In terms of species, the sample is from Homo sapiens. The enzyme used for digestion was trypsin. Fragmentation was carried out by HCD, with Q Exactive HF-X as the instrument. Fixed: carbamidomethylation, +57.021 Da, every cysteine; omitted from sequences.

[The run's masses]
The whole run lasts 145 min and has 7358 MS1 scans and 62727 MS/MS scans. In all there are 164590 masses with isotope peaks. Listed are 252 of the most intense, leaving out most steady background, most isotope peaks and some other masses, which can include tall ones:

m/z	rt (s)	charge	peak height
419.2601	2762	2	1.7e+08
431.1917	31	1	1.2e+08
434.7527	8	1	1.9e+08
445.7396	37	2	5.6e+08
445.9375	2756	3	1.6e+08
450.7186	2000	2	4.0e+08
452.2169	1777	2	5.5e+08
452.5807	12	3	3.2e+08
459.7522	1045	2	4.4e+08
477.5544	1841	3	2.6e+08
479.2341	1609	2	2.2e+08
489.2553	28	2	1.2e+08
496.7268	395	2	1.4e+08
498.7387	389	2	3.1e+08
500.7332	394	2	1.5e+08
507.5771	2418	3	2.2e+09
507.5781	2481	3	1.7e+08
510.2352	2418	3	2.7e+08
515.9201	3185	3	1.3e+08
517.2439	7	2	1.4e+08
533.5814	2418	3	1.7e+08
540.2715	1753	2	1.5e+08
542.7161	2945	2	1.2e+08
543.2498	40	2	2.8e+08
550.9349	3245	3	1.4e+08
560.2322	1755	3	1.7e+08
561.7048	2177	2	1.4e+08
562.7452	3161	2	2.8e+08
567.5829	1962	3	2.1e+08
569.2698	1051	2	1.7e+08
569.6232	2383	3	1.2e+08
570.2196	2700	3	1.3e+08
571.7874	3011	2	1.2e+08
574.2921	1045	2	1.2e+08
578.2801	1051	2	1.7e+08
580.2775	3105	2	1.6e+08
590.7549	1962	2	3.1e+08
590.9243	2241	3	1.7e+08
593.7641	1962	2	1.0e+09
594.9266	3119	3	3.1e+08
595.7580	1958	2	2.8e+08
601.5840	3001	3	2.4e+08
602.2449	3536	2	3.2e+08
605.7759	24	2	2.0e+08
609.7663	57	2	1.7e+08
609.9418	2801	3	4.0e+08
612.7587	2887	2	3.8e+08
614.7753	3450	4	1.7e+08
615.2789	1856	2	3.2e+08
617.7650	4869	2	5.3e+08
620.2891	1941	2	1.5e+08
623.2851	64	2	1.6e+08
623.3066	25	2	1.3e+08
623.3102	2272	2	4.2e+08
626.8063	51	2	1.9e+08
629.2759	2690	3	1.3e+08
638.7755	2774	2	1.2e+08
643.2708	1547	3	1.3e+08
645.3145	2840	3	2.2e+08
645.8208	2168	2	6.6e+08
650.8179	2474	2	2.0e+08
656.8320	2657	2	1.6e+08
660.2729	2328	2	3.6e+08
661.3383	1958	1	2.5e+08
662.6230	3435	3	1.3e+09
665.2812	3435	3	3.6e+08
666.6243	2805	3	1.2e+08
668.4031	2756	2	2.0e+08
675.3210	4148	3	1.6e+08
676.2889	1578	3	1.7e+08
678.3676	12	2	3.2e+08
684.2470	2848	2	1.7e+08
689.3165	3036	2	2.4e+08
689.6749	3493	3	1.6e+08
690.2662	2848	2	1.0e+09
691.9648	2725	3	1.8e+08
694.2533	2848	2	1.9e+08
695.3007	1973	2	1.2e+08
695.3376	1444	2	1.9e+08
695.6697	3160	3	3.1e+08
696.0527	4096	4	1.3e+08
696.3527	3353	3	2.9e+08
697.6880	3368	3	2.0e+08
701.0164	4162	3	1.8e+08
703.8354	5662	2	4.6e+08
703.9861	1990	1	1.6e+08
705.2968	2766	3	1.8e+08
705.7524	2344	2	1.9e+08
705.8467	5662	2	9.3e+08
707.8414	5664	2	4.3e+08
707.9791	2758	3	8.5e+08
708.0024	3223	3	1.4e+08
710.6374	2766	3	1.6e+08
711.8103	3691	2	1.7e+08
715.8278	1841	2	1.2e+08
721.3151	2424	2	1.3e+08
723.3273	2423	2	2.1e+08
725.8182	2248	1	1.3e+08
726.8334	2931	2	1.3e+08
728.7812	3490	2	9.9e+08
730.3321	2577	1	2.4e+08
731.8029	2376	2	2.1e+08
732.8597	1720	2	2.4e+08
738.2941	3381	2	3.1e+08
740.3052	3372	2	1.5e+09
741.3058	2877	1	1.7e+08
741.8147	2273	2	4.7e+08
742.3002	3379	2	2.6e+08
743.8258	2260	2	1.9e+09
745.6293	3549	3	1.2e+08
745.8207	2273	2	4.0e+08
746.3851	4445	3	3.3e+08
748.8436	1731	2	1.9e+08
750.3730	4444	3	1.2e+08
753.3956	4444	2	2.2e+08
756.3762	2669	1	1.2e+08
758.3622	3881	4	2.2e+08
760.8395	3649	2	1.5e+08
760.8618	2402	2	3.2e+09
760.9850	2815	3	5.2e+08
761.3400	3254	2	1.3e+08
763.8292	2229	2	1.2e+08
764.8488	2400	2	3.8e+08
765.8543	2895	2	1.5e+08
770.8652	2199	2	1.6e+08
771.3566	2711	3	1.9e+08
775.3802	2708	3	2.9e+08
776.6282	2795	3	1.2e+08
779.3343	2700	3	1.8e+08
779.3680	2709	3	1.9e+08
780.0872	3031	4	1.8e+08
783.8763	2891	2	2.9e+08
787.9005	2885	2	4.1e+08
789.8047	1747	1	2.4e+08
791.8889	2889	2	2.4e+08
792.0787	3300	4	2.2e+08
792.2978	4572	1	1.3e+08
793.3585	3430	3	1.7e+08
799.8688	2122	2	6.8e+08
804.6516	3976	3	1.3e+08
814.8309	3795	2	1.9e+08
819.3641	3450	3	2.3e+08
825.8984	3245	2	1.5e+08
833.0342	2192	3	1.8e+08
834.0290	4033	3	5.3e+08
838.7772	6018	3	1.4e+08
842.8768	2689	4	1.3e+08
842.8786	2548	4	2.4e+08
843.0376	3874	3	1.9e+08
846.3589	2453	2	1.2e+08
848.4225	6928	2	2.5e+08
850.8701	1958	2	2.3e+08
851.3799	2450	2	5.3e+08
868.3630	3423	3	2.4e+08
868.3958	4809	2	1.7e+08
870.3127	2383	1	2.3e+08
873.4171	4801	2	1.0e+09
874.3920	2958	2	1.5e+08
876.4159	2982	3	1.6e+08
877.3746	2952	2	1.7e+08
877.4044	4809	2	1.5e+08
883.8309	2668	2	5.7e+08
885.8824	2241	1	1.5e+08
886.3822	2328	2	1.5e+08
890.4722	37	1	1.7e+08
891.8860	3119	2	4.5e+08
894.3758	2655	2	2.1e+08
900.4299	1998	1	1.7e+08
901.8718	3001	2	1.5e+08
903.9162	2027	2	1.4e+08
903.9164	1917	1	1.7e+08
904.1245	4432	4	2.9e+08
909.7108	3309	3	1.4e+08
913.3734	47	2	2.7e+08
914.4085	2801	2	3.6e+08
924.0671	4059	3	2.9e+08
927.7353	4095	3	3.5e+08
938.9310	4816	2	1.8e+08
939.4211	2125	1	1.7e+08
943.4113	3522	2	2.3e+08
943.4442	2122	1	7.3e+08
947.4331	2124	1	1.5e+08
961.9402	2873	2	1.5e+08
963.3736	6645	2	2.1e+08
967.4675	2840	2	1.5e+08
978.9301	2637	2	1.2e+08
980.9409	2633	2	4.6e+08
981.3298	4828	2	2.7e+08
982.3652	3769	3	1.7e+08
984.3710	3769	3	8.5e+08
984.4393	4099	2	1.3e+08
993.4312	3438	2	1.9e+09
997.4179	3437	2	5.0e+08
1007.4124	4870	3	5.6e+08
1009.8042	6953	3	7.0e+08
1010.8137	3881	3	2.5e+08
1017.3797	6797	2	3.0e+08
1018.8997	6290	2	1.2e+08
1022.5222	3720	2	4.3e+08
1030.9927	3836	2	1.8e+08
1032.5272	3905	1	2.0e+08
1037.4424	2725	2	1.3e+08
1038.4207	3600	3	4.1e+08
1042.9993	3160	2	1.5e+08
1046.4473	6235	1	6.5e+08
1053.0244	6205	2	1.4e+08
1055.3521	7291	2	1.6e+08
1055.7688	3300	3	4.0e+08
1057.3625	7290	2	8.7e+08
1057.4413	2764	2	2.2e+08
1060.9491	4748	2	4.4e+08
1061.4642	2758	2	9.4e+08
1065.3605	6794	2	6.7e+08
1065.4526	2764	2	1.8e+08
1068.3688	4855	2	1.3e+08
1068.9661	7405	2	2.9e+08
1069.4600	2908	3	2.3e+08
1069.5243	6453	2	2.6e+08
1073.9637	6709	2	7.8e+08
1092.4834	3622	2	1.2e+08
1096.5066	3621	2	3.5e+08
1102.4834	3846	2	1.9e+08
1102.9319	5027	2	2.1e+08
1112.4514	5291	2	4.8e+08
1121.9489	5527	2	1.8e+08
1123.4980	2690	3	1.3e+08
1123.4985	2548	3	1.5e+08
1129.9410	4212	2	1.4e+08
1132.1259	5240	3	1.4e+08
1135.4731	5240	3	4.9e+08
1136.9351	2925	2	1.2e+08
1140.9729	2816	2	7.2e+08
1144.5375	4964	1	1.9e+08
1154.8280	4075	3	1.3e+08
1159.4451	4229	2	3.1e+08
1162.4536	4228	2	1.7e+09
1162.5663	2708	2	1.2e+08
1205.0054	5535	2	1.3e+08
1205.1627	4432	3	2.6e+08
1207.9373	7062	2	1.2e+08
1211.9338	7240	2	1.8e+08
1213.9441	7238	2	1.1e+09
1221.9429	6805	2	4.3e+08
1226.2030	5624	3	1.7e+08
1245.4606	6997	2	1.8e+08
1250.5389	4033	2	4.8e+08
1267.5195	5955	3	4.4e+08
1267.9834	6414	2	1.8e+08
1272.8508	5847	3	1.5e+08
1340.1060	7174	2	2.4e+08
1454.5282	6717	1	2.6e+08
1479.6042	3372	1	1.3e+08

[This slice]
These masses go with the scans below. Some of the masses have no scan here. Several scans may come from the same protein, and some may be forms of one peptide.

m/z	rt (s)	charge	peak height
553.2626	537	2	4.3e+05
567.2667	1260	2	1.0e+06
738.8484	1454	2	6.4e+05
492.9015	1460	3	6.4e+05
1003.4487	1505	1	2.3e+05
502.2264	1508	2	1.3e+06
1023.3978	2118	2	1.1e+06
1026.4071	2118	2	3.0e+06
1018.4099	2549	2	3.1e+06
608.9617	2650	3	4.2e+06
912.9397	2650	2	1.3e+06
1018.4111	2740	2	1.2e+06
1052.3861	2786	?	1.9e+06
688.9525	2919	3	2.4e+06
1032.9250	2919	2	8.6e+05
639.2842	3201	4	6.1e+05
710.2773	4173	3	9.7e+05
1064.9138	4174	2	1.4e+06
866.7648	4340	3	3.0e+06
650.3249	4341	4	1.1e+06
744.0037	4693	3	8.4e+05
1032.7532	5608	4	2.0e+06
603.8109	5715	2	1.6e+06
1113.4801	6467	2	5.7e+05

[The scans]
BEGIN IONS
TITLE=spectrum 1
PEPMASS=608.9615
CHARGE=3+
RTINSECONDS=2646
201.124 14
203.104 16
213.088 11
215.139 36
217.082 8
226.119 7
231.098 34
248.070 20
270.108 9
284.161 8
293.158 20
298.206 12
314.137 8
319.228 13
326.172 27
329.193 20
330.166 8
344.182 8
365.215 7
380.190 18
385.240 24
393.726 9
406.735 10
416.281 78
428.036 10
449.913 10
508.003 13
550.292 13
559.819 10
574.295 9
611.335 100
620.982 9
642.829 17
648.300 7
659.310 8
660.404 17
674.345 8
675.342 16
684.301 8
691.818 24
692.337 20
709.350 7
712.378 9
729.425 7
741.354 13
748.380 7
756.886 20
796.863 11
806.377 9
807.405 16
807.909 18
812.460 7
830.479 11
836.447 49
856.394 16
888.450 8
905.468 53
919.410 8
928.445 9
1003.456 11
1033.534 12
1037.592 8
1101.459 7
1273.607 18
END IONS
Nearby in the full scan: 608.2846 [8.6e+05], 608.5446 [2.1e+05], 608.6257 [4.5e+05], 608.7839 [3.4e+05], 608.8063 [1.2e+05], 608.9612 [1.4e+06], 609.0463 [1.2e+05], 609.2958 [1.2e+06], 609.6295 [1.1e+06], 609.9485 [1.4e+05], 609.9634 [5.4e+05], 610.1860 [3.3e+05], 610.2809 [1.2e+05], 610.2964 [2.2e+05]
Shortlist:
1. ITEVSCK[Label:2H(4)]S[Phospho]PQPESFK[Label:2H(4)] | 99%
Ions assigned:
- 203.104: int. TE-CO
- 213.088: int. TE-H2O
- 215.139: b2
- 217.082: int. ES
- 226.119: int. PQ
- 231.098: int. TE
- 248.070: int. SC
- 293.158: int. CK[Label:2H(4)]
- 298.206: y2
- 314.137: int. PES
- 326.172: b3-H2O
- 330.166: int. TEV
- 344.182: b3
- 380.190: int. SCK[Label:2H(4)]
- 385.240: y3
- 611.335: y5
- 642.829: y11-H3PO4²⁺
- 648.300: y10²⁺
- 691.818: y11²⁺
- 741.354: y12²⁺
- 756.886: y13-H3PO4²⁺
- 796.863: y13-H2O²⁺
- 807.405: y14-H3PO4²⁺
- 807.909: y14-H3PO4²⁺+i
- 836.447: y7
- 856.394: y14²⁺
- 905.468: y8-H3PO4
- 1037.592: y9-H3PO4

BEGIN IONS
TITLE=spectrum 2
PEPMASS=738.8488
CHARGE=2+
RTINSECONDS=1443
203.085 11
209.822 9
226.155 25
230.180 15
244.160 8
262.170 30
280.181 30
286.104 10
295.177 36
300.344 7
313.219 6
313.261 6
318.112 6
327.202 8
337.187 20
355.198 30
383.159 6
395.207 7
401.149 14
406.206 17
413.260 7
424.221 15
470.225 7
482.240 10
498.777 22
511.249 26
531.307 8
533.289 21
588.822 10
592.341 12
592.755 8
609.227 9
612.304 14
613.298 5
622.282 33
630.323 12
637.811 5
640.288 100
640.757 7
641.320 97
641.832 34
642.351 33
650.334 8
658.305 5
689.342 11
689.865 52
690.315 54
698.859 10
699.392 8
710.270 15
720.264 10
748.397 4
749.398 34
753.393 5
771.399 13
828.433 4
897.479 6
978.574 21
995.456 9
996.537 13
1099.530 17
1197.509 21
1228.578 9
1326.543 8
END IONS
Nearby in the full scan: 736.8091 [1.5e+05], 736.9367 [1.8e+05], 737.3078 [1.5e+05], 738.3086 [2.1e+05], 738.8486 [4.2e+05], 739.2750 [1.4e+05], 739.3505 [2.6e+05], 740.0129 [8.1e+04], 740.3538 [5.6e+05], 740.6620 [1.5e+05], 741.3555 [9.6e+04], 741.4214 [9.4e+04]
Shortlist:
1. AMDT[Phospho]PK[Label:2H(4)]PAVSDEK[Label:2H(4)] | 99%
Ions assigned:
- 203.085: b2
- 262.170: y2-H2O
- 280.181: y2
- 318.112: b3
- 355.198: int. PAVS
- 395.207: y3
- 401.149: b4-H3PO4
- 470.225: int. PAVSD
- 482.240: y4
- 531.307: y10-H3PO4²⁺
- 588.822: y11-H3PO4²⁺
- 630.323: b6-H3PO4
- 637.811: y11²⁺
- 689.865: prec-H3PO4²⁺
- 749.398: y7
- 897.479: b9-H3PO4
- 978.574: y9
- 995.456: b9
- 1099.530: b11-H3PO4
- 1197.509: b11
- 1228.578: b12-H3PO4

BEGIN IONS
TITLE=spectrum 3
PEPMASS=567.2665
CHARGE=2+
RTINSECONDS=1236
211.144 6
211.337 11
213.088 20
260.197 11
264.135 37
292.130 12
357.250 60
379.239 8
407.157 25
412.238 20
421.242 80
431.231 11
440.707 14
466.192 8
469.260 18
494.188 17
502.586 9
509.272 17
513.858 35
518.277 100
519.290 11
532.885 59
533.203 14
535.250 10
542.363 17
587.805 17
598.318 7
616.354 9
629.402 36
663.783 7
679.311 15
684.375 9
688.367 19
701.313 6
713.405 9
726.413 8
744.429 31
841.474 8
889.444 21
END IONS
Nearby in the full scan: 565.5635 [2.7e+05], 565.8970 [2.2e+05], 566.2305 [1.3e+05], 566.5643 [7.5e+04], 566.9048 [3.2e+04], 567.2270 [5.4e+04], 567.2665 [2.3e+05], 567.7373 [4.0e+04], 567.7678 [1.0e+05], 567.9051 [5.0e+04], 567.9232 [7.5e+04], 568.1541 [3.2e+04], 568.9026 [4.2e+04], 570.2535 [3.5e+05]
Shortlist:
1. [Gln->pyro-Glu]-QT[Phospho]PDSGKPLK | 99%
Ions assigned:
- 211.144: int. PL
- 213.088: int. PD
- 260.197: y2
- 292.130: b3-H3PO4
- 357.250: y3
- 407.157: b4-H3PO4
- 412.238: y8-H2O²⁺
- 421.242: y8²⁺
- 494.188: b5-H3PO4
- 518.277: prec-H3PO4²⁺
- 542.363: y5
- 629.402: y6
- 679.311: b7-H3PO4
- 726.413: y7-H2O
- 744.429: y7
- 841.474: y8
- 889.444: b9-H3PO4

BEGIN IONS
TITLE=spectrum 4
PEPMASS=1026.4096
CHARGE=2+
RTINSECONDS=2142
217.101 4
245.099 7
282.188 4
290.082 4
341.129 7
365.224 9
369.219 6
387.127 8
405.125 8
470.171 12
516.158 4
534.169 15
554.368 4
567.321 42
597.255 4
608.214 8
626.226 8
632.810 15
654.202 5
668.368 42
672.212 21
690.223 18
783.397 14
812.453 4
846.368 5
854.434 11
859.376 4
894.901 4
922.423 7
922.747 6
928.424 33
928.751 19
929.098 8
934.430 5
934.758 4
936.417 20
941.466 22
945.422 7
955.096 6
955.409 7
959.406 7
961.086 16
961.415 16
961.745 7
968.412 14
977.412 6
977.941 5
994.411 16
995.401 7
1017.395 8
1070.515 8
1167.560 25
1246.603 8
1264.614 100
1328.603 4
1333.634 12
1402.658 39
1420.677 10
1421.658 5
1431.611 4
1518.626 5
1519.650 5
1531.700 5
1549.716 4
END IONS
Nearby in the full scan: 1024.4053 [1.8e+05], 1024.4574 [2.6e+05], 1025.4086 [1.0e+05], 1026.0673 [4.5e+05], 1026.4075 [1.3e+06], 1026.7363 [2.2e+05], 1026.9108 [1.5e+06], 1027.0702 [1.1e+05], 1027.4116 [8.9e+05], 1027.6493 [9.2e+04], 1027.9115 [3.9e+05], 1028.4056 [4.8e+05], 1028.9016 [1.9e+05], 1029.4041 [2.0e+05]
Shortlist:
1. M[Oxidation]PCESS[Phospho]PPESADTPTSTR[Label:13C(6)] | 98%
Ions assigned:
- 217.101: a2
- 245.099: b2
- 282.188: y2
- 290.082: int. CE
- 341.129: b3-CH4SO
- 369.219: y3
- 405.125: b3
- 470.171: b4-CH4SO
- 516.158: b4-H2O
- 534.169: b4
- 567.321: y5
- 597.255: int. PPESAD
- 632.810: y12²⁺
- 668.368: y6
- 690.223: b6-H3PO4
- 783.397: y7
- 854.434: y8
- 941.466: y9
- 977.412: prec-H3PO4²⁺
- 994.411: prec-CH4SO²⁺
- 1017.395: prec-H2O²⁺
- 1070.515: y10
- 1167.560: y11
- 1246.603: y12-H2O
- 1264.614: y12
- 1333.634: y13-H3PO4
- 1420.677: y14-H3PO4
- 1431.611: y13
- 1549.716: y15-H3PO4

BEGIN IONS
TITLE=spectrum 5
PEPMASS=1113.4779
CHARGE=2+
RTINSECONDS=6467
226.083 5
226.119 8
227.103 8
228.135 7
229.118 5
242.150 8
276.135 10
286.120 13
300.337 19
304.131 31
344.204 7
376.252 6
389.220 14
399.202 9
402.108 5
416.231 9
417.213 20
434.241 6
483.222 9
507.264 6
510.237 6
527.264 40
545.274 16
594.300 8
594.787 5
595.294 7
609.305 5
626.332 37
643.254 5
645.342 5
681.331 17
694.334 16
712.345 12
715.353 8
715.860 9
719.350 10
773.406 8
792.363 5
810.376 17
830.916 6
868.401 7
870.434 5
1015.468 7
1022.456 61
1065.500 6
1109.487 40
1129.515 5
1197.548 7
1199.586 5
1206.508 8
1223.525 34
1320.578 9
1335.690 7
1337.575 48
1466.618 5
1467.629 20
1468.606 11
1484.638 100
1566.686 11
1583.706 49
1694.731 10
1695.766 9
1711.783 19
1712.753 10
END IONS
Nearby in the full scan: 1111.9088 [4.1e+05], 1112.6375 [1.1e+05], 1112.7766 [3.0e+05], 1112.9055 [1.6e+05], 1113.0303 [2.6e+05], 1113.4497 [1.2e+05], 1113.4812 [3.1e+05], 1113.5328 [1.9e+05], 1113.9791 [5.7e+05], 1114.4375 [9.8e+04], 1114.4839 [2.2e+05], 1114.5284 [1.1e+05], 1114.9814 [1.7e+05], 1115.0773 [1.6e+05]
Shortlist:
1. SS[Phospho]FLQVFNNSPDESSYYR[Label:13C(6)] | 70%
2. S[Phospho]SFLQVFNNSPDESSYYR[Label:13C(6)] | 30%
Ions assigned, assuming the first:
- 228.135: int. QV
- 242.150: int. LQ
- 304.131: b3-H3PO4
- 344.204: y2
- 389.220: int. FLQ
- 402.108: b3
- 417.213: b4-H3PO4
- 507.264: y3
- 545.274: b5-H3PO4
- 594.300: y4
- 643.254: b5
- 681.331: y5
- 792.363: y13²⁺
- 810.376: y6
- 1022.456: y8
- 1109.487: y9
- 1206.508: y10-NH3
- 1223.525: y10
- 1337.575: y11
- 1466.618: y12-H2O
- 1467.629: y12-NH3
- 1484.638: y12
- 1566.686: y13-NH3
- 1583.706: y13
- 1694.731: y14-NH3
- 1711.783: y14

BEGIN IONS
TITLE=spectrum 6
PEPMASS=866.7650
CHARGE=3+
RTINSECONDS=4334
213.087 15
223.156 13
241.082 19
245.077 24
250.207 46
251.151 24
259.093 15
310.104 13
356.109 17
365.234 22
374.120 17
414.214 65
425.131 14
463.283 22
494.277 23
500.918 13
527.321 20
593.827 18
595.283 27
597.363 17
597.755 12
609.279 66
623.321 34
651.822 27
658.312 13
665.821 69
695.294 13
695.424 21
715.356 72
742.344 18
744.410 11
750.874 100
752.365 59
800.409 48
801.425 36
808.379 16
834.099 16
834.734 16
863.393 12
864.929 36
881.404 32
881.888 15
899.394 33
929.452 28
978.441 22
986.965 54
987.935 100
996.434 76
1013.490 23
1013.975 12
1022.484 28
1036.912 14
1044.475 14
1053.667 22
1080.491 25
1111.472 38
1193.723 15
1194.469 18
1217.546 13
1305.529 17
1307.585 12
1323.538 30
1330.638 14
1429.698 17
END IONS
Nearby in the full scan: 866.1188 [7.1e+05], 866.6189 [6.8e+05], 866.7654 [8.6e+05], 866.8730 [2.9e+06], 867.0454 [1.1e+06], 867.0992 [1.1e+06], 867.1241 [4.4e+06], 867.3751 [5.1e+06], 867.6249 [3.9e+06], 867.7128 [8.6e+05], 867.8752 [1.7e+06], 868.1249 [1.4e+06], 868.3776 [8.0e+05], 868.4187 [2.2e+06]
Shortlist:
1. IACR[Label:13C(6)]S[Phospho]PQPDPVGT[Phospho]PTIFK[Label:2H(4)]PQSK[Label:2H(4)] | 75%
Ions assigned:
- 463.283: y4
- 527.321: y9²⁺
- 597.363: y11-H3PO4²⁺
- 695.424: y13-H3PO4²⁺
- 744.410: y13²⁺
- 801.425: b7-H3PO4
- 834.099: prec-H3PO4³⁺
- 899.394: b7
- 978.441: b8-H2O
- 996.434: b8
- 1013.490: b9-H3PO4
- 1053.667: y9
- 1111.472: b9
- 1193.723: y11-H3PO4
- 1307.585: b11

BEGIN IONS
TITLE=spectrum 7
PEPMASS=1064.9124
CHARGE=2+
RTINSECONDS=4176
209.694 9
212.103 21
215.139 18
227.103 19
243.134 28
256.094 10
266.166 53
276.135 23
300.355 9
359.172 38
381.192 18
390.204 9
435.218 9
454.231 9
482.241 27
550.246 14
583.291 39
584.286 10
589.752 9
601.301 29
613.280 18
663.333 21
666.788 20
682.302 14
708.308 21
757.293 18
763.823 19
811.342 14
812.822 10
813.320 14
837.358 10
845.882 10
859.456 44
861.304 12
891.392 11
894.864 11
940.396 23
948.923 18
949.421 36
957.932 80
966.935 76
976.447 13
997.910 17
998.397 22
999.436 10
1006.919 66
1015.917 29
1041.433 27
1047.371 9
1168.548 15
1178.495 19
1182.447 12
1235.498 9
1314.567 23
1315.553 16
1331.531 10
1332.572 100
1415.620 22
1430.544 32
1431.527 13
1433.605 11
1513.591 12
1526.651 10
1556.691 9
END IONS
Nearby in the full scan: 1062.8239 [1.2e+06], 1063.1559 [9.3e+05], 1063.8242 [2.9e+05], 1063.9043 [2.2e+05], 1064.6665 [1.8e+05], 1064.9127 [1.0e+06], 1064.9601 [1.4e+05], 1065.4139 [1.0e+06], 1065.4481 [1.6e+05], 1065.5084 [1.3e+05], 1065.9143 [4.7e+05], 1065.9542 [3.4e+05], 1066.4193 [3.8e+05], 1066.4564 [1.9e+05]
Shortlist:
1. ELFQT[Phospho]PGHTEES[Phospho]MTDDK[Label:2H(4)] | 95%
Ions assigned:
- 215.139: a2
- 243.134: b2
- 266.166: y2
- 381.192: y3
- 390.204: b3
- 482.241: y4
- 589.752: y10-H3PO4²⁺
- 601.301: b5-H3PO4
- 613.280: y5
- 666.788: y12-H3PO4²⁺
- 682.302: y6-H3PO4
- 757.293: y13-H3PO4²⁺
- 811.342: y7-H3PO4
- 861.304: y14-H2O²⁺
- 894.864: y15-H3PO4²⁺
- 940.396: y8-H3PO4
- 1015.917: prec-H3PO4²⁺
- 1041.433: y9-H3PO4
- 1178.495: y10-H3PO4
- 1331.531: b11-H2O
- 1332.572: y12-H3PO4
- 1430.544: y12
- 1513.591: y13-H3PO4

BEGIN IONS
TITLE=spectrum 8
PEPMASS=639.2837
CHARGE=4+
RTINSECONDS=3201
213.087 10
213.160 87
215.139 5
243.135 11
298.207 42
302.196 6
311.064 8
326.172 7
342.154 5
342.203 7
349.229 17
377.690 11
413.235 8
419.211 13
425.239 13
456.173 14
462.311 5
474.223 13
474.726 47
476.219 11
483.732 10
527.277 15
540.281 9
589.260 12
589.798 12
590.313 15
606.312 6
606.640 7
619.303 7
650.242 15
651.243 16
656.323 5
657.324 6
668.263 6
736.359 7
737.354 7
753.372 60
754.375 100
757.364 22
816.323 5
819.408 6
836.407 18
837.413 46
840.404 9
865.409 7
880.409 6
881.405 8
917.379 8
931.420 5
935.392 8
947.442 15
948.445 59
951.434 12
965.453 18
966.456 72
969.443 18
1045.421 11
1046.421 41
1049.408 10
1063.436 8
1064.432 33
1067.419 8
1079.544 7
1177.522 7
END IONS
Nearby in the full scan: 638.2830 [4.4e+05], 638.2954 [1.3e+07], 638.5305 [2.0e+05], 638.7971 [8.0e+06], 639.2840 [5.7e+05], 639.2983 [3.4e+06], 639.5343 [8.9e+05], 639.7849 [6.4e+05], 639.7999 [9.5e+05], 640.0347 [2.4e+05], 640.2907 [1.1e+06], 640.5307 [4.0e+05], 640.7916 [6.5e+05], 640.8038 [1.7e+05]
Shortlist: no peptide assigned

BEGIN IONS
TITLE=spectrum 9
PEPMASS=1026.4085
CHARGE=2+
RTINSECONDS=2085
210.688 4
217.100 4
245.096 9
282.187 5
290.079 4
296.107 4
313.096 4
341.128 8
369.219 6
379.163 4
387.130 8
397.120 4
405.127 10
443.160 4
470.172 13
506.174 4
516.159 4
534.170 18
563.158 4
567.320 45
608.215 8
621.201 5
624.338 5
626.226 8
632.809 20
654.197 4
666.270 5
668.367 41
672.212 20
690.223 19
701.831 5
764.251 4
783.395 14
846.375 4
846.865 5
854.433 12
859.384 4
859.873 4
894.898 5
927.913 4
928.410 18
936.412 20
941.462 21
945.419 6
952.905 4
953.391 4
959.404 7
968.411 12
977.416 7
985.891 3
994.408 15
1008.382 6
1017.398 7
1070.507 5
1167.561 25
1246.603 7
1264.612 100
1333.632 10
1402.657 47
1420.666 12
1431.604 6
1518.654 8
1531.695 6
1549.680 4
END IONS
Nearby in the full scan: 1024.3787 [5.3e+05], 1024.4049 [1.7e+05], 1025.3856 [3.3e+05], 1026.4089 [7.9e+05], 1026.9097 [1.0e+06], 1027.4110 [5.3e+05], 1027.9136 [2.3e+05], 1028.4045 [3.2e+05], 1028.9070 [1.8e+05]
The same precursor as scan 4. The peaks in common include scan 4's y7, y8, y9, y10, y11, y12, y12²⁺ and y13.
Shortlist:
1. M[Oxidation]PCESS[Phospho]PPESADTPTSTR[Label:13C(6)] | 99%
Ions assigned:
- 217.100: a2
- 245.096: b2
- 282.187: y2
- 290.079: int. CE
- 341.128: b3-CH4SO
- 369.219: y3
- 405.127: b3
- 470.172: b4-CH4SO
- 506.174: a4
- 516.159: b4-H2O
- 534.170: b4
- 567.320: y5
- 621.201: b5
- 632.809: y12²⁺
- 668.367: y6
- 690.223: b6-H3PO4
- 783.395: y7
- 854.433: y8
- 941.462: y9
- 977.416: prec-H3PO4²⁺
- 994.408: prec-CH4SO²⁺
- 1017.398: prec-H2O²⁺
- 1070.507: y10
- 1167.561: y11
- 1246.603: y12-H2O
- 1264.612: y12
- 1333.632: y13-H3PO4
- 1420.666: y14-H3PO4
- 1431.604: y13
- 1518.654: y14

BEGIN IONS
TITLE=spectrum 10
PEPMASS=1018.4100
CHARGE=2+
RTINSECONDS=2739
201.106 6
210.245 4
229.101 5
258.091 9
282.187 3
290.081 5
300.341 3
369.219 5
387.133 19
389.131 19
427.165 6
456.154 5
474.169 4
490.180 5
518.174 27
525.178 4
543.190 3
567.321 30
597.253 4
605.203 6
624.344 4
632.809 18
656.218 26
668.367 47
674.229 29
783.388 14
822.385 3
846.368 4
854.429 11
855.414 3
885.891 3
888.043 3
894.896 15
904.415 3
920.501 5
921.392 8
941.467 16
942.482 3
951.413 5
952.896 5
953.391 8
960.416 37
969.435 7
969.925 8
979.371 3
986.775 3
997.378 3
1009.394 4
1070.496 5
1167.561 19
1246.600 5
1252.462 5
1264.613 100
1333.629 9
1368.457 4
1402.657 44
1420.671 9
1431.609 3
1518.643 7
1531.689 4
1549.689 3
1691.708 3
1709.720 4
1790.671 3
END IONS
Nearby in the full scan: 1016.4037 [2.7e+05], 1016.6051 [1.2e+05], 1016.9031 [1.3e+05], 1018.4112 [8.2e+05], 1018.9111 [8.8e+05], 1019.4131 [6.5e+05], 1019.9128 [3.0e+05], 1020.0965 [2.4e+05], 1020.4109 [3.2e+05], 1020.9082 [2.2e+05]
Against scan 9, this peptide measures about 16.00 Da lighter. Recurring here: scan 9's y8, y9, y10, y11, y12, y12²⁺, y13 and y14. Moved by the same mass: that scan's b2 to 229.101, b3 to 389.131, b4 to 518.174, b5 to 605.203.
Shortlist:
1. MPCESS[Phospho]PPESADTPTSTR[Label:13C(6)] | 99%
Ions assigned:
- 201.106: a2
- 229.101: b2
- 258.091: int. PC
- 282.187: y2
- 290.081: int. CE
- 369.219: y3
- 387.133: int. PCE
- 389.131: b3
- 474.169: int. PCES
- 490.180: a4
- 518.174: b4
- 567.321: y5
- 597.253: int. PPESAD
- 605.203: b5
- 632.809: y12²⁺
- 668.367: y6
- 674.229: b6-H3PO4
- 783.388: y7
- 854.429: y8
- 941.467: y9
- 952.896: y17²⁺
- 953.391: y17²⁺+i
- 997.378: b9-H3PO4
- 1009.394: prec-H2O²⁺
- 1070.496: y10
- 1167.561: y11
- 1246.600: y12-H2O
- 1264.613: y12
- 1333.629: y13-H3PO4
- 1368.457: b12
- 1420.671: y14-H3PO4
- 1431.609: y13
- 1518.643: y14
- 1709.720: y16-H3PO4
- 1790.671: y16-NH3

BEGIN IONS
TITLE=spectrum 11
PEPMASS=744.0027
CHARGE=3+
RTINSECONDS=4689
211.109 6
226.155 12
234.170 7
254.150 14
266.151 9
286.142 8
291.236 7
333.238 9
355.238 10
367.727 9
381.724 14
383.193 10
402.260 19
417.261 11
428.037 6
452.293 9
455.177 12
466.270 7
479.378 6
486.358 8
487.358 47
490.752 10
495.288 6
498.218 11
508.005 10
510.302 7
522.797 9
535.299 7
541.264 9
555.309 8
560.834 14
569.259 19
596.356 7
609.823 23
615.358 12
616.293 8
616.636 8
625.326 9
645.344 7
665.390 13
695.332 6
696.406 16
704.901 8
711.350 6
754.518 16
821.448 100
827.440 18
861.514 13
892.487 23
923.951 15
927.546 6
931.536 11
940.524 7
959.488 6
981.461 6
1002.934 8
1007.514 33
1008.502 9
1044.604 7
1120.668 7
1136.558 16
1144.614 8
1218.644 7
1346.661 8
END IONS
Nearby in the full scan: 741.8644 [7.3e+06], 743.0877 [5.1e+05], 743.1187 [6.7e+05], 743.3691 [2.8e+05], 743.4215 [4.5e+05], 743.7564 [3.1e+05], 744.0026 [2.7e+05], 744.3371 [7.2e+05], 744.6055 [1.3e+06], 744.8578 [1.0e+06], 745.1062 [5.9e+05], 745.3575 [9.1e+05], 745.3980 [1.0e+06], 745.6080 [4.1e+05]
Shortlist:
1. VADPDHDHTGFLT[Phospho]EYVATR[Label:13C(6)] | 90%
Ions assigned:
- 286.142: b3
- 383.193: b4
- 452.293: y4
- 498.218: b5
- 615.358: y5
- 711.350: prec-H3PO4³⁺
- 827.440: y7-H3PO4
- 923.951: y16-H3PO4²⁺
- 940.524: y8-H3PO4
- 981.461: y17-H3PO4²⁺
- 1144.614: y10-H3PO4

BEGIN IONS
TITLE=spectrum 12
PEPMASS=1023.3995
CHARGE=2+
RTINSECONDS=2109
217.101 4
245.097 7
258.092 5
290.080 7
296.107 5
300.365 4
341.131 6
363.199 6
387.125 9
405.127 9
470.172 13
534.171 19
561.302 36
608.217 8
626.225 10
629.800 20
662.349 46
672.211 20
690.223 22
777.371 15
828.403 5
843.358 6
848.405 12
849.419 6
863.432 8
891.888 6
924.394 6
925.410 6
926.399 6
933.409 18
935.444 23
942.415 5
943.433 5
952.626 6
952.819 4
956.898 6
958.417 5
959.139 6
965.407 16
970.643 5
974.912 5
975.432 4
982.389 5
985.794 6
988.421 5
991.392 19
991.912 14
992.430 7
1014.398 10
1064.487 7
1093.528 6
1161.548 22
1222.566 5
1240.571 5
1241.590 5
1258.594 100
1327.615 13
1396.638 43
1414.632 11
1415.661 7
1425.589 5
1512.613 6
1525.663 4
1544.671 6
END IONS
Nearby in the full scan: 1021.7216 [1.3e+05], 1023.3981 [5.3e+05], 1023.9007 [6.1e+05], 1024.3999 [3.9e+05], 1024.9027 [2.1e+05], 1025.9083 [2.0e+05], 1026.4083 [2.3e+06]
Compared with scan 9, the neutral mass is about 6.02 Da lighter. Shared peaks include that scan's b2, b3 and b4. Moved by the same mass: scan 9's y3 to 363.199, y5 to 561.302, y6 to 662.349, y7 to 777.371, y8 to 848.405.
Shortlist:
1. M[Oxidation]PCESS[Phospho]PPESADTPTSTR | 98%
Ions assigned:
- 217.101: a2
- 245.097: b2
- 258.092: int. PC
- 290.080: int. CE
- 341.131: b3-CH4SO
- 363.199: y3
- 405.127: b3
- 470.172: b4-CH4SO
- 534.171: b4
- 561.302: y5
- 629.800: y12²⁺
- 662.349: y6
- 690.223: b6-H3PO4
- 777.371: y7
- 848.405: y8
- 935.444: y9
- 991.392: prec-CH4SO²⁺
- 1014.398: prec-H2O²⁺
- 1064.487: y10
- 1161.548: y11
- 1240.571: y12-H2O
- 1258.594: y12
- 1327.615: y13-H3PO4
- 1414.632: y14-H3PO4
- 1425.589: y13
- 1512.613: y14

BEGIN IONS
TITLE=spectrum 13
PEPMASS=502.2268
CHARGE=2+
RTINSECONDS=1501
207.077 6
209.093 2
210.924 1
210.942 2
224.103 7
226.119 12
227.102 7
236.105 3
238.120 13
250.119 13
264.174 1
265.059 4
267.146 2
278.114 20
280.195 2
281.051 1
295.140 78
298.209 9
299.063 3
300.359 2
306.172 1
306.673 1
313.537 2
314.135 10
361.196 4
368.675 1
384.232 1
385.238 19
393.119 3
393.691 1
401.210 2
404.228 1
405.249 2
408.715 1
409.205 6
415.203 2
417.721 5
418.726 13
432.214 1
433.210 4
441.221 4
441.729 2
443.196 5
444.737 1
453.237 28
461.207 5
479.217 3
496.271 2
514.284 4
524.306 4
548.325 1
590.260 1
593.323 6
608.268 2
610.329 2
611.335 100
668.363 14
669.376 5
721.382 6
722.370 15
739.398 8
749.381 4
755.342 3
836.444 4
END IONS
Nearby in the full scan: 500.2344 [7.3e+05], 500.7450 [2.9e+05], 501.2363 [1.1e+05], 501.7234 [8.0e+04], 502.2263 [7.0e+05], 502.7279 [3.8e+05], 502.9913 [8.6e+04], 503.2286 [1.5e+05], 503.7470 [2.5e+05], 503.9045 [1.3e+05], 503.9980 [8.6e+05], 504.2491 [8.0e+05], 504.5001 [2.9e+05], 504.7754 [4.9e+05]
Against scan 1, the neutral mass is about 821.42 Da lighter. Recurring here: scan 1's y2, y3, y5 and y7.
Shortlist:
1. S[Phospho]PQPESFK[Label:2H(4)] | 99%
Ions assigned:
- 209.093: int. PE-H2O
- 226.119: int. PQ
- 227.102: int. PE
- 265.059: b2
- 280.195: y2-H2O
- 295.140: b3-H3PO4
- 298.209: y2
- 306.172: y5²⁺
- 314.135: int. PES
- 361.196: y6-H2O²⁺
- 385.238: y3
- 393.119: b3
- 418.726: y7²⁺
- 453.237: prec-H3PO4²⁺
- 461.207: int. PESF
- 496.271: y4-H2O
- 514.284: y4
- 593.323: y5-H2O
- 608.268: b6-H3PO4
- 611.335: y5
- 721.382: y6-H2O
- 722.370: y6-NH3
- 739.398: y6
- 755.342: b7-H3PO4
- 836.444: y7

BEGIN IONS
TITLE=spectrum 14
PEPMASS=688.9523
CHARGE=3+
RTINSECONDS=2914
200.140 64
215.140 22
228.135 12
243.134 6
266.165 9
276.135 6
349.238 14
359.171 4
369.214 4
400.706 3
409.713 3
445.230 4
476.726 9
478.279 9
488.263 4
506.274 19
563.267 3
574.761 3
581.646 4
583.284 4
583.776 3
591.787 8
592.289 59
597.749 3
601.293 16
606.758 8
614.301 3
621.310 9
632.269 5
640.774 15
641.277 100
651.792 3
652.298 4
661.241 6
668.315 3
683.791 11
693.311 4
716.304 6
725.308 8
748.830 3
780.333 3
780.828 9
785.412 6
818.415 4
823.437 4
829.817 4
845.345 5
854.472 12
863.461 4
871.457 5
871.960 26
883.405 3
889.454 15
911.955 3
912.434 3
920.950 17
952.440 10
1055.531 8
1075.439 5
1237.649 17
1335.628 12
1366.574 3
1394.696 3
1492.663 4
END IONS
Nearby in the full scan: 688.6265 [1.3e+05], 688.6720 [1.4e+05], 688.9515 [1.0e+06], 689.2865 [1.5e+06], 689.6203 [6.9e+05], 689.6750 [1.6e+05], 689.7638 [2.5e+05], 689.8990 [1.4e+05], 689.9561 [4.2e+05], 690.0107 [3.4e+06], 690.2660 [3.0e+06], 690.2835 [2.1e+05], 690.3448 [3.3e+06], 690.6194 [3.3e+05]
Relative to scan 7, this peptide measures about 63.98 Da lighter. Shared peaks include that scan's b2 and y2. Moved by the same mass: that scan's y12 to 1366.574.
Shortlist:
1. ELFQT[Phospho]PGHTEESM[Oxidation]TDDK[Label:2H(4)] | 99%
Ions assigned:
- 215.140: a2
- 243.134: b2
- 266.165: y2
- 597.749: y10-H2O²⁺
- 601.293: b5-H3PO4
- 606.758: y10²⁺
- 651.792: y12-CH4SO²⁺
- 652.298: y12-CH4SO²⁺+i
- 683.791: y12²⁺
- 716.304: y6
- 725.308: y13-H3PO4²⁺
- 829.817: y14-NH3²⁺
- 845.345: y7
- 1075.439: y9
- 1366.574: y12

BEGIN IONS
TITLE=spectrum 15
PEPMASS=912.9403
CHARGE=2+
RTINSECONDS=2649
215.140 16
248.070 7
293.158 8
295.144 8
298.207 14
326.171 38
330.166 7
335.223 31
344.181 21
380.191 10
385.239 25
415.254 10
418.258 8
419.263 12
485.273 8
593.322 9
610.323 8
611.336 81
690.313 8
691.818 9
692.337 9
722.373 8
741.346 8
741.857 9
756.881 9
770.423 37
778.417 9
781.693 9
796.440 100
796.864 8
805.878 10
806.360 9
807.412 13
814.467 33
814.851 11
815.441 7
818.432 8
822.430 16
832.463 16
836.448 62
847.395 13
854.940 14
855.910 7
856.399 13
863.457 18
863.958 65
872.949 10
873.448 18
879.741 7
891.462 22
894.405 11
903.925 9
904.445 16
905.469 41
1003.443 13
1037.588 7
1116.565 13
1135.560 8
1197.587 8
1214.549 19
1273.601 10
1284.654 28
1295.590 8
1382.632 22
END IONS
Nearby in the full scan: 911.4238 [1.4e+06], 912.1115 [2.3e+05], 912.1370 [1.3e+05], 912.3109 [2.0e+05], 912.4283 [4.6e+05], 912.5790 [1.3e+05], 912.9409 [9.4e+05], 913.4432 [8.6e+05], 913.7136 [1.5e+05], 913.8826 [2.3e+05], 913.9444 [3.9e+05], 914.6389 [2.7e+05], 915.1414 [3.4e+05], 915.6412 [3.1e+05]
Same neutral mass as scan 1, at another charge and at about the same time. Recurring here: that scan's b3, y2, y3, y5, y7, y11²⁺, y12²⁺ and y14²⁺.
Shortlist:
1. ITEVSCK[Label:2H(4)]S[Phospho]PQPESFK[Label:2H(4)] | 99%
Ions assigned:
- 215.140: b2
- 248.070: int. SC
- 293.158: int. CK[Label:2H(4)]
- 298.207: y2
- 326.171: b3-H2O
- 330.166: int. TEV
- 344.181: b3
- 380.191: int. SCK[Label:2H(4)]
- 385.239: y3
- 593.322: y5-H2O
- 611.336: y5
- 690.313: b6
- 691.818: y11²⁺
- 722.373: y6-NH3
- 741.346: y12²⁺
- 756.881: y13-H3PO4²⁺
- 796.864: y13-H2O²⁺
- 805.878: y13²⁺
- 807.412: y14-H3PO4²⁺
- 818.432: y7-H2O
- 822.430: b7
- 836.448: y7
- 847.395: y14-H2O²⁺
- 856.399: y14²⁺
- 863.958: prec-H3PO4²⁺
- 891.462: b8-H3PO4
- 903.925: prec-H2O²⁺
- 905.469: y8-H3PO4
- 1003.443: y8
- 1037.588: y9-H3PO4
- 1116.565: b10-H3PO4
- 1135.560: y9
- 1214.549: b10
- 1284.654: y11-H3PO4
- 1295.590: y10
- 1382.632: y11

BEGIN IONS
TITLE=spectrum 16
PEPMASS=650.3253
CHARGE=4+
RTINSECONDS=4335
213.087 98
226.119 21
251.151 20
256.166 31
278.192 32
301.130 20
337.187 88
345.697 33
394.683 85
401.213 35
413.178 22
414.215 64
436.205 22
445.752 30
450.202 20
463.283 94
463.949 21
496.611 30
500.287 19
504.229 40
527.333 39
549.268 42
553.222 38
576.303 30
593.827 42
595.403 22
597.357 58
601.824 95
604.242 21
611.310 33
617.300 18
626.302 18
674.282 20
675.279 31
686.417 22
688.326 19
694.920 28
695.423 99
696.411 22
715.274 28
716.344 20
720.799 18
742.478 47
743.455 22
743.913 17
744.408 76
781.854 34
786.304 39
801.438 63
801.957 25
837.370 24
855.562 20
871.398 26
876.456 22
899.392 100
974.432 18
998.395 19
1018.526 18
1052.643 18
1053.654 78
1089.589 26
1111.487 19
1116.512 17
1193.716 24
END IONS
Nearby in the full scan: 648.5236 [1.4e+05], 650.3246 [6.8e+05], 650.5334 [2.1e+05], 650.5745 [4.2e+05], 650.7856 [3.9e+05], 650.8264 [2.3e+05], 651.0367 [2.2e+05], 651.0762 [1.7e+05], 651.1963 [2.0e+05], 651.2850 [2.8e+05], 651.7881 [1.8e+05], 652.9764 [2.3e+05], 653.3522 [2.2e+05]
Shortlist:
1. IACR[Label:13C(6)]S[Phospho]PQPDPVGT[Phospho]PTIFK[Label:2H(4)]PQSK[Label:2H(4)] | 90%
Ions assigned:
- 337.187: b6-H3PO4²⁺
- 401.213: b7-H3PO4²⁺
- 450.202: b7²⁺
- 463.283: y4
- 496.611: y13³⁺
- 527.333: y9²⁺
- 576.303: b5-H3PO4
- 595.403: y5
- 597.357: y11-H3PO4²⁺
- 674.282: b5
- 695.423: y13-H3PO4²⁺
- 742.478: y6
- 744.408: y13²⁺
- 855.562: y7
- 871.398: a7
- 899.392: b7
- 1053.654: y9
- 1111.487: b9
- 1193.716: y11-H3PO4

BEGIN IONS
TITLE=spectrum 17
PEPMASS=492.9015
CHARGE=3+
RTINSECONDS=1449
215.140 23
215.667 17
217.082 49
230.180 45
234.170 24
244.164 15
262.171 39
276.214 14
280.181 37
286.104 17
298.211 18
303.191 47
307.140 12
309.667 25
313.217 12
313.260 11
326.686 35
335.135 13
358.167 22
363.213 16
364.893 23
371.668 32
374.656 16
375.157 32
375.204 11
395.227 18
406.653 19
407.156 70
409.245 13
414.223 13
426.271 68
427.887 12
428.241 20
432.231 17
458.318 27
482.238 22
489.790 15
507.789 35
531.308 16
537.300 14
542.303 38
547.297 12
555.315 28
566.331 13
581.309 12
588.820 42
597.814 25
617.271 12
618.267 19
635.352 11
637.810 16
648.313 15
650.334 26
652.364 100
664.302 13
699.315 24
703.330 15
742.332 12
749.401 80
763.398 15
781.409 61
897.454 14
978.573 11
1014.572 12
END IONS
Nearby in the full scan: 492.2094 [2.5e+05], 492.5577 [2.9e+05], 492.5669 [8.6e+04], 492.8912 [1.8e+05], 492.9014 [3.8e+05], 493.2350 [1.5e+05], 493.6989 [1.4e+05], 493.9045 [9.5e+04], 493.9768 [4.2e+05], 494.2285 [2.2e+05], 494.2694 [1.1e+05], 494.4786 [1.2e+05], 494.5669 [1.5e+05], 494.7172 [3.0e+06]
The same neutral mass as scan 2, at another charge and at about the same time. Shared peaks include that scan's y2, y4, y7, y9 and y11²⁺.
Shortlist:
1. AMDT[Phospho]PK[Label:2H(4)]PAVSDEK[Label:2H(4)] | 99%
Ions assigned:
- 262.171: y2-H2O
- 280.181: y2
- 375.204: y7²⁺
- 482.238: y4
- 489.790: y9²⁺
- 531.308: y10-H3PO4²⁺
- 581.309: y5
- 588.820: y11-H3PO4²⁺
- 637.810: y11²⁺
- 703.330: y12²⁺
- 749.401: y7
- 978.573: y9

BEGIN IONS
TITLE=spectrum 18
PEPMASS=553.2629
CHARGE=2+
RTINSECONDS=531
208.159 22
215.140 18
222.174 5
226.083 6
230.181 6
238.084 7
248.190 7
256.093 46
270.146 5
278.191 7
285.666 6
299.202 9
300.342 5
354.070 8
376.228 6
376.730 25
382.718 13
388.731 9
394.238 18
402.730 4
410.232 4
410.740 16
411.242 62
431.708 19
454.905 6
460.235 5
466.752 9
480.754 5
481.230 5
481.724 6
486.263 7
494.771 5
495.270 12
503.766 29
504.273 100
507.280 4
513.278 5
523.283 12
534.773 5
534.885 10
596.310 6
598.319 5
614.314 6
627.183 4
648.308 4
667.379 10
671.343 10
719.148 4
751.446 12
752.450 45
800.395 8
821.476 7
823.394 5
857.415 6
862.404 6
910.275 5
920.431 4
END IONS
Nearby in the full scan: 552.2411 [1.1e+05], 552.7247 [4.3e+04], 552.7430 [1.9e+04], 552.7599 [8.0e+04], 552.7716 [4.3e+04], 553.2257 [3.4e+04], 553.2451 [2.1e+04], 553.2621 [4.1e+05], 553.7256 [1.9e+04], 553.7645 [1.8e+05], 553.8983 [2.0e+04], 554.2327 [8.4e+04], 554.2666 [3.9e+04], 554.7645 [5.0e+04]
Shortlist:
1. GES[Phospho]PK[Label:2H(4)]EWGK[Label:2H(4)] | 99%
Ions assigned:
- 208.159: y2
- 230.181: int. PK[Label:2H(4)]
- 256.093: b3-H3PO4
- 354.070: b3
- 376.228: y3-H2O
- 376.730: y6²⁺
- 394.238: y3
- 411.242: y7-H3PO4²⁺
- 460.235: y7²⁺
- 504.273: prec-H3PO4²⁺
- 523.283: y4
- 614.314: b6-H3PO4
- 752.450: y6
- 800.395: b7-H3PO4
- 821.476: y7-H3PO4
- 857.415: b8-H3PO4

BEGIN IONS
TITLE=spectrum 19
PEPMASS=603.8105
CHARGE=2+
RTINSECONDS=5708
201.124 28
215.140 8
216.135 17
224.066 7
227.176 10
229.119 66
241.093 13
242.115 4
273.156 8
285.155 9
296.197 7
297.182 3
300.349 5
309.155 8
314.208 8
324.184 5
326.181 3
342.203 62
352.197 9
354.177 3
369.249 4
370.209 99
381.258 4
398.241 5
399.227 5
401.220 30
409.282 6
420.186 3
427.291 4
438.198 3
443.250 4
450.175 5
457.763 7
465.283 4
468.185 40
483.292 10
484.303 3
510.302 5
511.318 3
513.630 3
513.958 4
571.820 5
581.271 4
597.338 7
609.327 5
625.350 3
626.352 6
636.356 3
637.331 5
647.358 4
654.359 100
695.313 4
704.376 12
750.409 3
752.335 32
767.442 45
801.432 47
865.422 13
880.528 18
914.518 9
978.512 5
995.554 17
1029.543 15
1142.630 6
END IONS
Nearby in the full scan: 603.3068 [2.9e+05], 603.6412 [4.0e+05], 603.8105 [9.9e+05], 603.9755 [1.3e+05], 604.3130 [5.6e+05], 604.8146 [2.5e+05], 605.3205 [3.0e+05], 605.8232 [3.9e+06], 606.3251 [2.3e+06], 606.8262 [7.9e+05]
Shortlist:
1. LDLLGNLPGS[Phospho]K | 99%
Ions assigned:
- 201.124: a2
- 216.135: y2-H3PO4
- 227.176: int. LL
- 229.119: b2
- 273.156: y3-H3PO4
- 285.155: int. LGN
- 314.208: a3
- 342.203: b3
- 370.209: y4-H3PO4
- 398.241: int. LLGN
- 399.227: int. DLLG
- 450.175: y4-H2O
- 468.185: y4
- 483.292: y5-H3PO4
- 581.271: y5
- 597.338: y6-H3PO4
- 609.327: b6-NH3
- 626.352: b6
- 654.359: y7-H3PO4
- 695.313: y6
- 752.335: y7
- 767.442: y8-H3PO4
- 865.422: y8
- 880.528: y9-H3PO4
- 978.512: y9
- 995.554: y10-H3PO4

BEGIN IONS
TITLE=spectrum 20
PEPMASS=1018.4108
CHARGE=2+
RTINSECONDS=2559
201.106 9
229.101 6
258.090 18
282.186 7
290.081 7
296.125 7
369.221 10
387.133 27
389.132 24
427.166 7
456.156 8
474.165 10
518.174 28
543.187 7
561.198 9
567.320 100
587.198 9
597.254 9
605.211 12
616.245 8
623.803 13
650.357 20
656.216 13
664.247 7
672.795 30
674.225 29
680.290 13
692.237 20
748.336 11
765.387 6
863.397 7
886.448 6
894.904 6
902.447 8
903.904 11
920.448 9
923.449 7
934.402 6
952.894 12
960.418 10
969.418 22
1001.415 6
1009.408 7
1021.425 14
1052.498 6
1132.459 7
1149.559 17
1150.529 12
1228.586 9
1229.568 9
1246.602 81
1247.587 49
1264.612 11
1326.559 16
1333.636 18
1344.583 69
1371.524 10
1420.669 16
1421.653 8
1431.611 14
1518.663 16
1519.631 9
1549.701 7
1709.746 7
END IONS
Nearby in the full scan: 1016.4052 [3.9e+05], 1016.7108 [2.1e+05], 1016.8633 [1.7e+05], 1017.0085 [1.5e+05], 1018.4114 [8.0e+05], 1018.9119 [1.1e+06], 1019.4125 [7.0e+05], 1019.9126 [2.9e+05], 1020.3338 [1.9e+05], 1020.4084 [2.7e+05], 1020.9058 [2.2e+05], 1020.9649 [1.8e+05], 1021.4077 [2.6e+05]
The same precursor as scan 10, but 3 min earlier. A modification may sit on another residue here, which would move the fragments between the two sites. Shared peaks include scan 10's b4, b5, y2, y3, y5, y13, y14 and y17²⁺.
Shortlist:
1. MPCESSPPESADT[Phospho]PTSTR[Label:13C(6)] | 98%
Ions assigned:
- 201.106: a2
- 229.101: b2
- 258.090: int. PC
- 282.186: y2
- 290.081: int. CE
- 369.221: y3
- 387.133: int. PCE
- 389.132: b3
- 474.165: int. PCES
- 518.174: b4
- 561.198: int. PCESS
- 567.320: y5
- 587.198: b5-H2O
- 597.254: int. PPESAD
- 605.211: b5
- 623.803: y12-H3PO4²⁺
- 650.357: y6-H3PO4
- 664.247: a6
- 672.795: y12²⁺
- 674.225: b6-H2O
- 692.237: b6
- 748.336: y6
- 765.387: y7-H3PO4
- 903.904: y17-H3PO4²⁺
- 923.449: y9-H3PO4
- 934.402: y8
- 952.894: y17²⁺
- 969.418: prec-H3PO4²⁺
- 1009.408: prec-H2O²⁺
- 1021.425: y9
- 1052.498: y10-H3PO4
- 1132.459: y10-H2O
- 1149.559: y11-H3PO4
- 1246.602: y12-H3PO4
- 1326.559: y12-H2O
- 1333.636: y13-H3PO4
- 1344.583: y12
- 1371.524: b13-H3PO4
- 1420.669: y14-H3PO4
- 1431.611: y13
- 1518.663: y14
- 1549.701: y15-H3PO4
- 1709.746: y16-H3PO4

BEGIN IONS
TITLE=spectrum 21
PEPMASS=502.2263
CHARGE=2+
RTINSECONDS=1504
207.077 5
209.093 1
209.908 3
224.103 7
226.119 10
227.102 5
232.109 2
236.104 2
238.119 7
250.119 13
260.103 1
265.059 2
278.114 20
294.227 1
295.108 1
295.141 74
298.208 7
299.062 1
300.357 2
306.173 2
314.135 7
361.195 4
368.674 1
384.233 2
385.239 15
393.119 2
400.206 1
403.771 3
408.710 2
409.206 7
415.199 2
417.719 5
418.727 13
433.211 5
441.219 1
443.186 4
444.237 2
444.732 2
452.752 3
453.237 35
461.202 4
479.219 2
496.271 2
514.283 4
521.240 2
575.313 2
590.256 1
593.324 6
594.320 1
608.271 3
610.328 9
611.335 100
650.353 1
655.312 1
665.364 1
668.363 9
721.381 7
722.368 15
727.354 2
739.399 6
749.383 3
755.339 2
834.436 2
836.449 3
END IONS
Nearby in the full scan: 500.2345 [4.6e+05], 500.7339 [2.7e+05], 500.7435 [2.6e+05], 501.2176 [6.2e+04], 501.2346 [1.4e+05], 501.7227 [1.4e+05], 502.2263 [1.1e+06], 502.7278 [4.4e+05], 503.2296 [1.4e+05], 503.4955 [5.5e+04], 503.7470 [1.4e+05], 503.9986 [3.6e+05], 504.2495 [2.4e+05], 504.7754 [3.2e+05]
Same precursor as scan 13 and at about the same time. Shared peaks include scan 13's y2, y3, y4, y5, y5²⁺, y6, y7 and y7²⁺.
Shortlist:
1. S[Phospho]PQPESFK[Label:2H(4)] | 99%
Ions assigned:
- 209.093: int. PE-H2O
- 226.119: int. PQ
- 227.102: int. PE
- 265.059: b2
- 295.141: b3-H3PO4
- 298.208: y2
- 306.173: y5²⁺
- 314.135: int. PES
- 361.195: y6-H2O²⁺
- 385.239: y3
- 393.119: b3
- 418.727: y7²⁺
- 453.237: prec-H3PO4²⁺
- 461.202: int. PESF
- 496.271: y4-H2O
- 514.283: y4
- 521.240: b5-H3PO4
- 593.324: y5-H2O
- 608.271: b6-H3PO4
- 611.335: y5
- 721.381: y6-H2O
- 722.368: y6-NH3
- 739.399: y6
- 755.339: b7-H3PO4
- 836.449: y7

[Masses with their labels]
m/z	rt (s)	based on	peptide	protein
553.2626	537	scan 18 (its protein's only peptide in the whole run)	GES[Phospho]PK[Label:2H(4)]EWGK[Label:2H(4)]	ZNF746 (rests on one peptide)
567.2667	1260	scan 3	[Gln->pyro-Glu]-QT[Phospho]PDSGKPLK	MKI67
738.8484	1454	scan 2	AMDT[Phospho]PK[Label:2H(4)]PAVSDEK[Label:2H(4)]	MKI67
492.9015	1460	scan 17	AMDT[Phospho]PK[Label:2H(4)]PAVSDEK[Label:2H(4)]	MKI67
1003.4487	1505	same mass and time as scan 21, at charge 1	S[Phospho]PQPESFK[Label:2H(4)]	MKI67
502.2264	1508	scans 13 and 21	S[Phospho]PQPESFK[Label:2H(4)]	MKI67
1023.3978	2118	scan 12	M[Oxidation]PCESS[Phospho]PPESADTPTSTR	MKI67
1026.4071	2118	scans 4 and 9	M[Oxidation]PCESS[Phospho]PPESADTPTSTR[Label:13C(6)]	MKI67
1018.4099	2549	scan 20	MPCESSPPESADT[Phospho]PTSTR[Label:13C(6)]	MKI67
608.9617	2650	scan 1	ITEVSCK[Label:2H(4)]S[Phospho]PQPESFK[Label:2H(4)]	MKI67
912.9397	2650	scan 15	ITEVSCK[Label:2H(4)]S[Phospho]PQPESFK[Label:2H(4)]	MKI67
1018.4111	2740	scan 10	MPCESS[Phospho]PPESADTPTSTR[Label:13C(6)]	MKI67
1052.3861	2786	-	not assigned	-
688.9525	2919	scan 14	ELFQT[Phospho]PGHTEESM[Oxidation]TDDK[Label:2H(4)]	MKI67
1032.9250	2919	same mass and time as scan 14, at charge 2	ELFQT[Phospho]PGHTEESM[Oxidation]TDDK[Label:2H(4)]	MKI67
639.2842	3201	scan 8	not assigned	-
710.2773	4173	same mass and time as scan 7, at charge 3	ELFQT[Phospho]PGHTEES[Phospho]MTDDK[Label:2H(4)]	MKI67
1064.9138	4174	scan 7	ELFQT[Phospho]PGHTEES[Phospho]MTDDK[Label:2H(4)]	MKI67
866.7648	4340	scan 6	IACR[Label:13C(6)]S[Phospho]PQPDPVGT[Phospho]PTIFK[Label:2H(4)]PQSK[Label:2H(4)] (uncertain)	MKI67, if the peptide is right
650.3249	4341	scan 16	IACR[Label:13C(6)]S[Phospho]PQPDPVGT[Phospho]PTIFK[Label:2H(4)]PQSK[Label:2H(4)]	MKI67
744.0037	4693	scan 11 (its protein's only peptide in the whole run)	VADPDHDHTGFLT[Phospho]EYVATR[Label:13C(6)]	MAPK1 (rests on one peptide)
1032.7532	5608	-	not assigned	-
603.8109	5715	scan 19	LDLLGNLPGS[Phospho]K	MKI67
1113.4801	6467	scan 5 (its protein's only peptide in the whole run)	SS[Phospho]FLQVFNNSPDESSYYR[Label:13C(6)] (site uncertain)	SEC23A (rests on one peptide)

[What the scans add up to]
- Scans 1, 2, 3, 4, 7, 9, 10, 12, 13, 14, 15, 16, 17, 19, 20 and 21: 8 peptides of Proliferation marker protein Ki-67 (MKI67, P46013). These scans cover residues 1371-1388, 1928-1938, 1959-1975, 2219-2240, 2386-2398, 2459-2473 and 2948-2957 of its 3256 residues. Scan 6 may belong here too.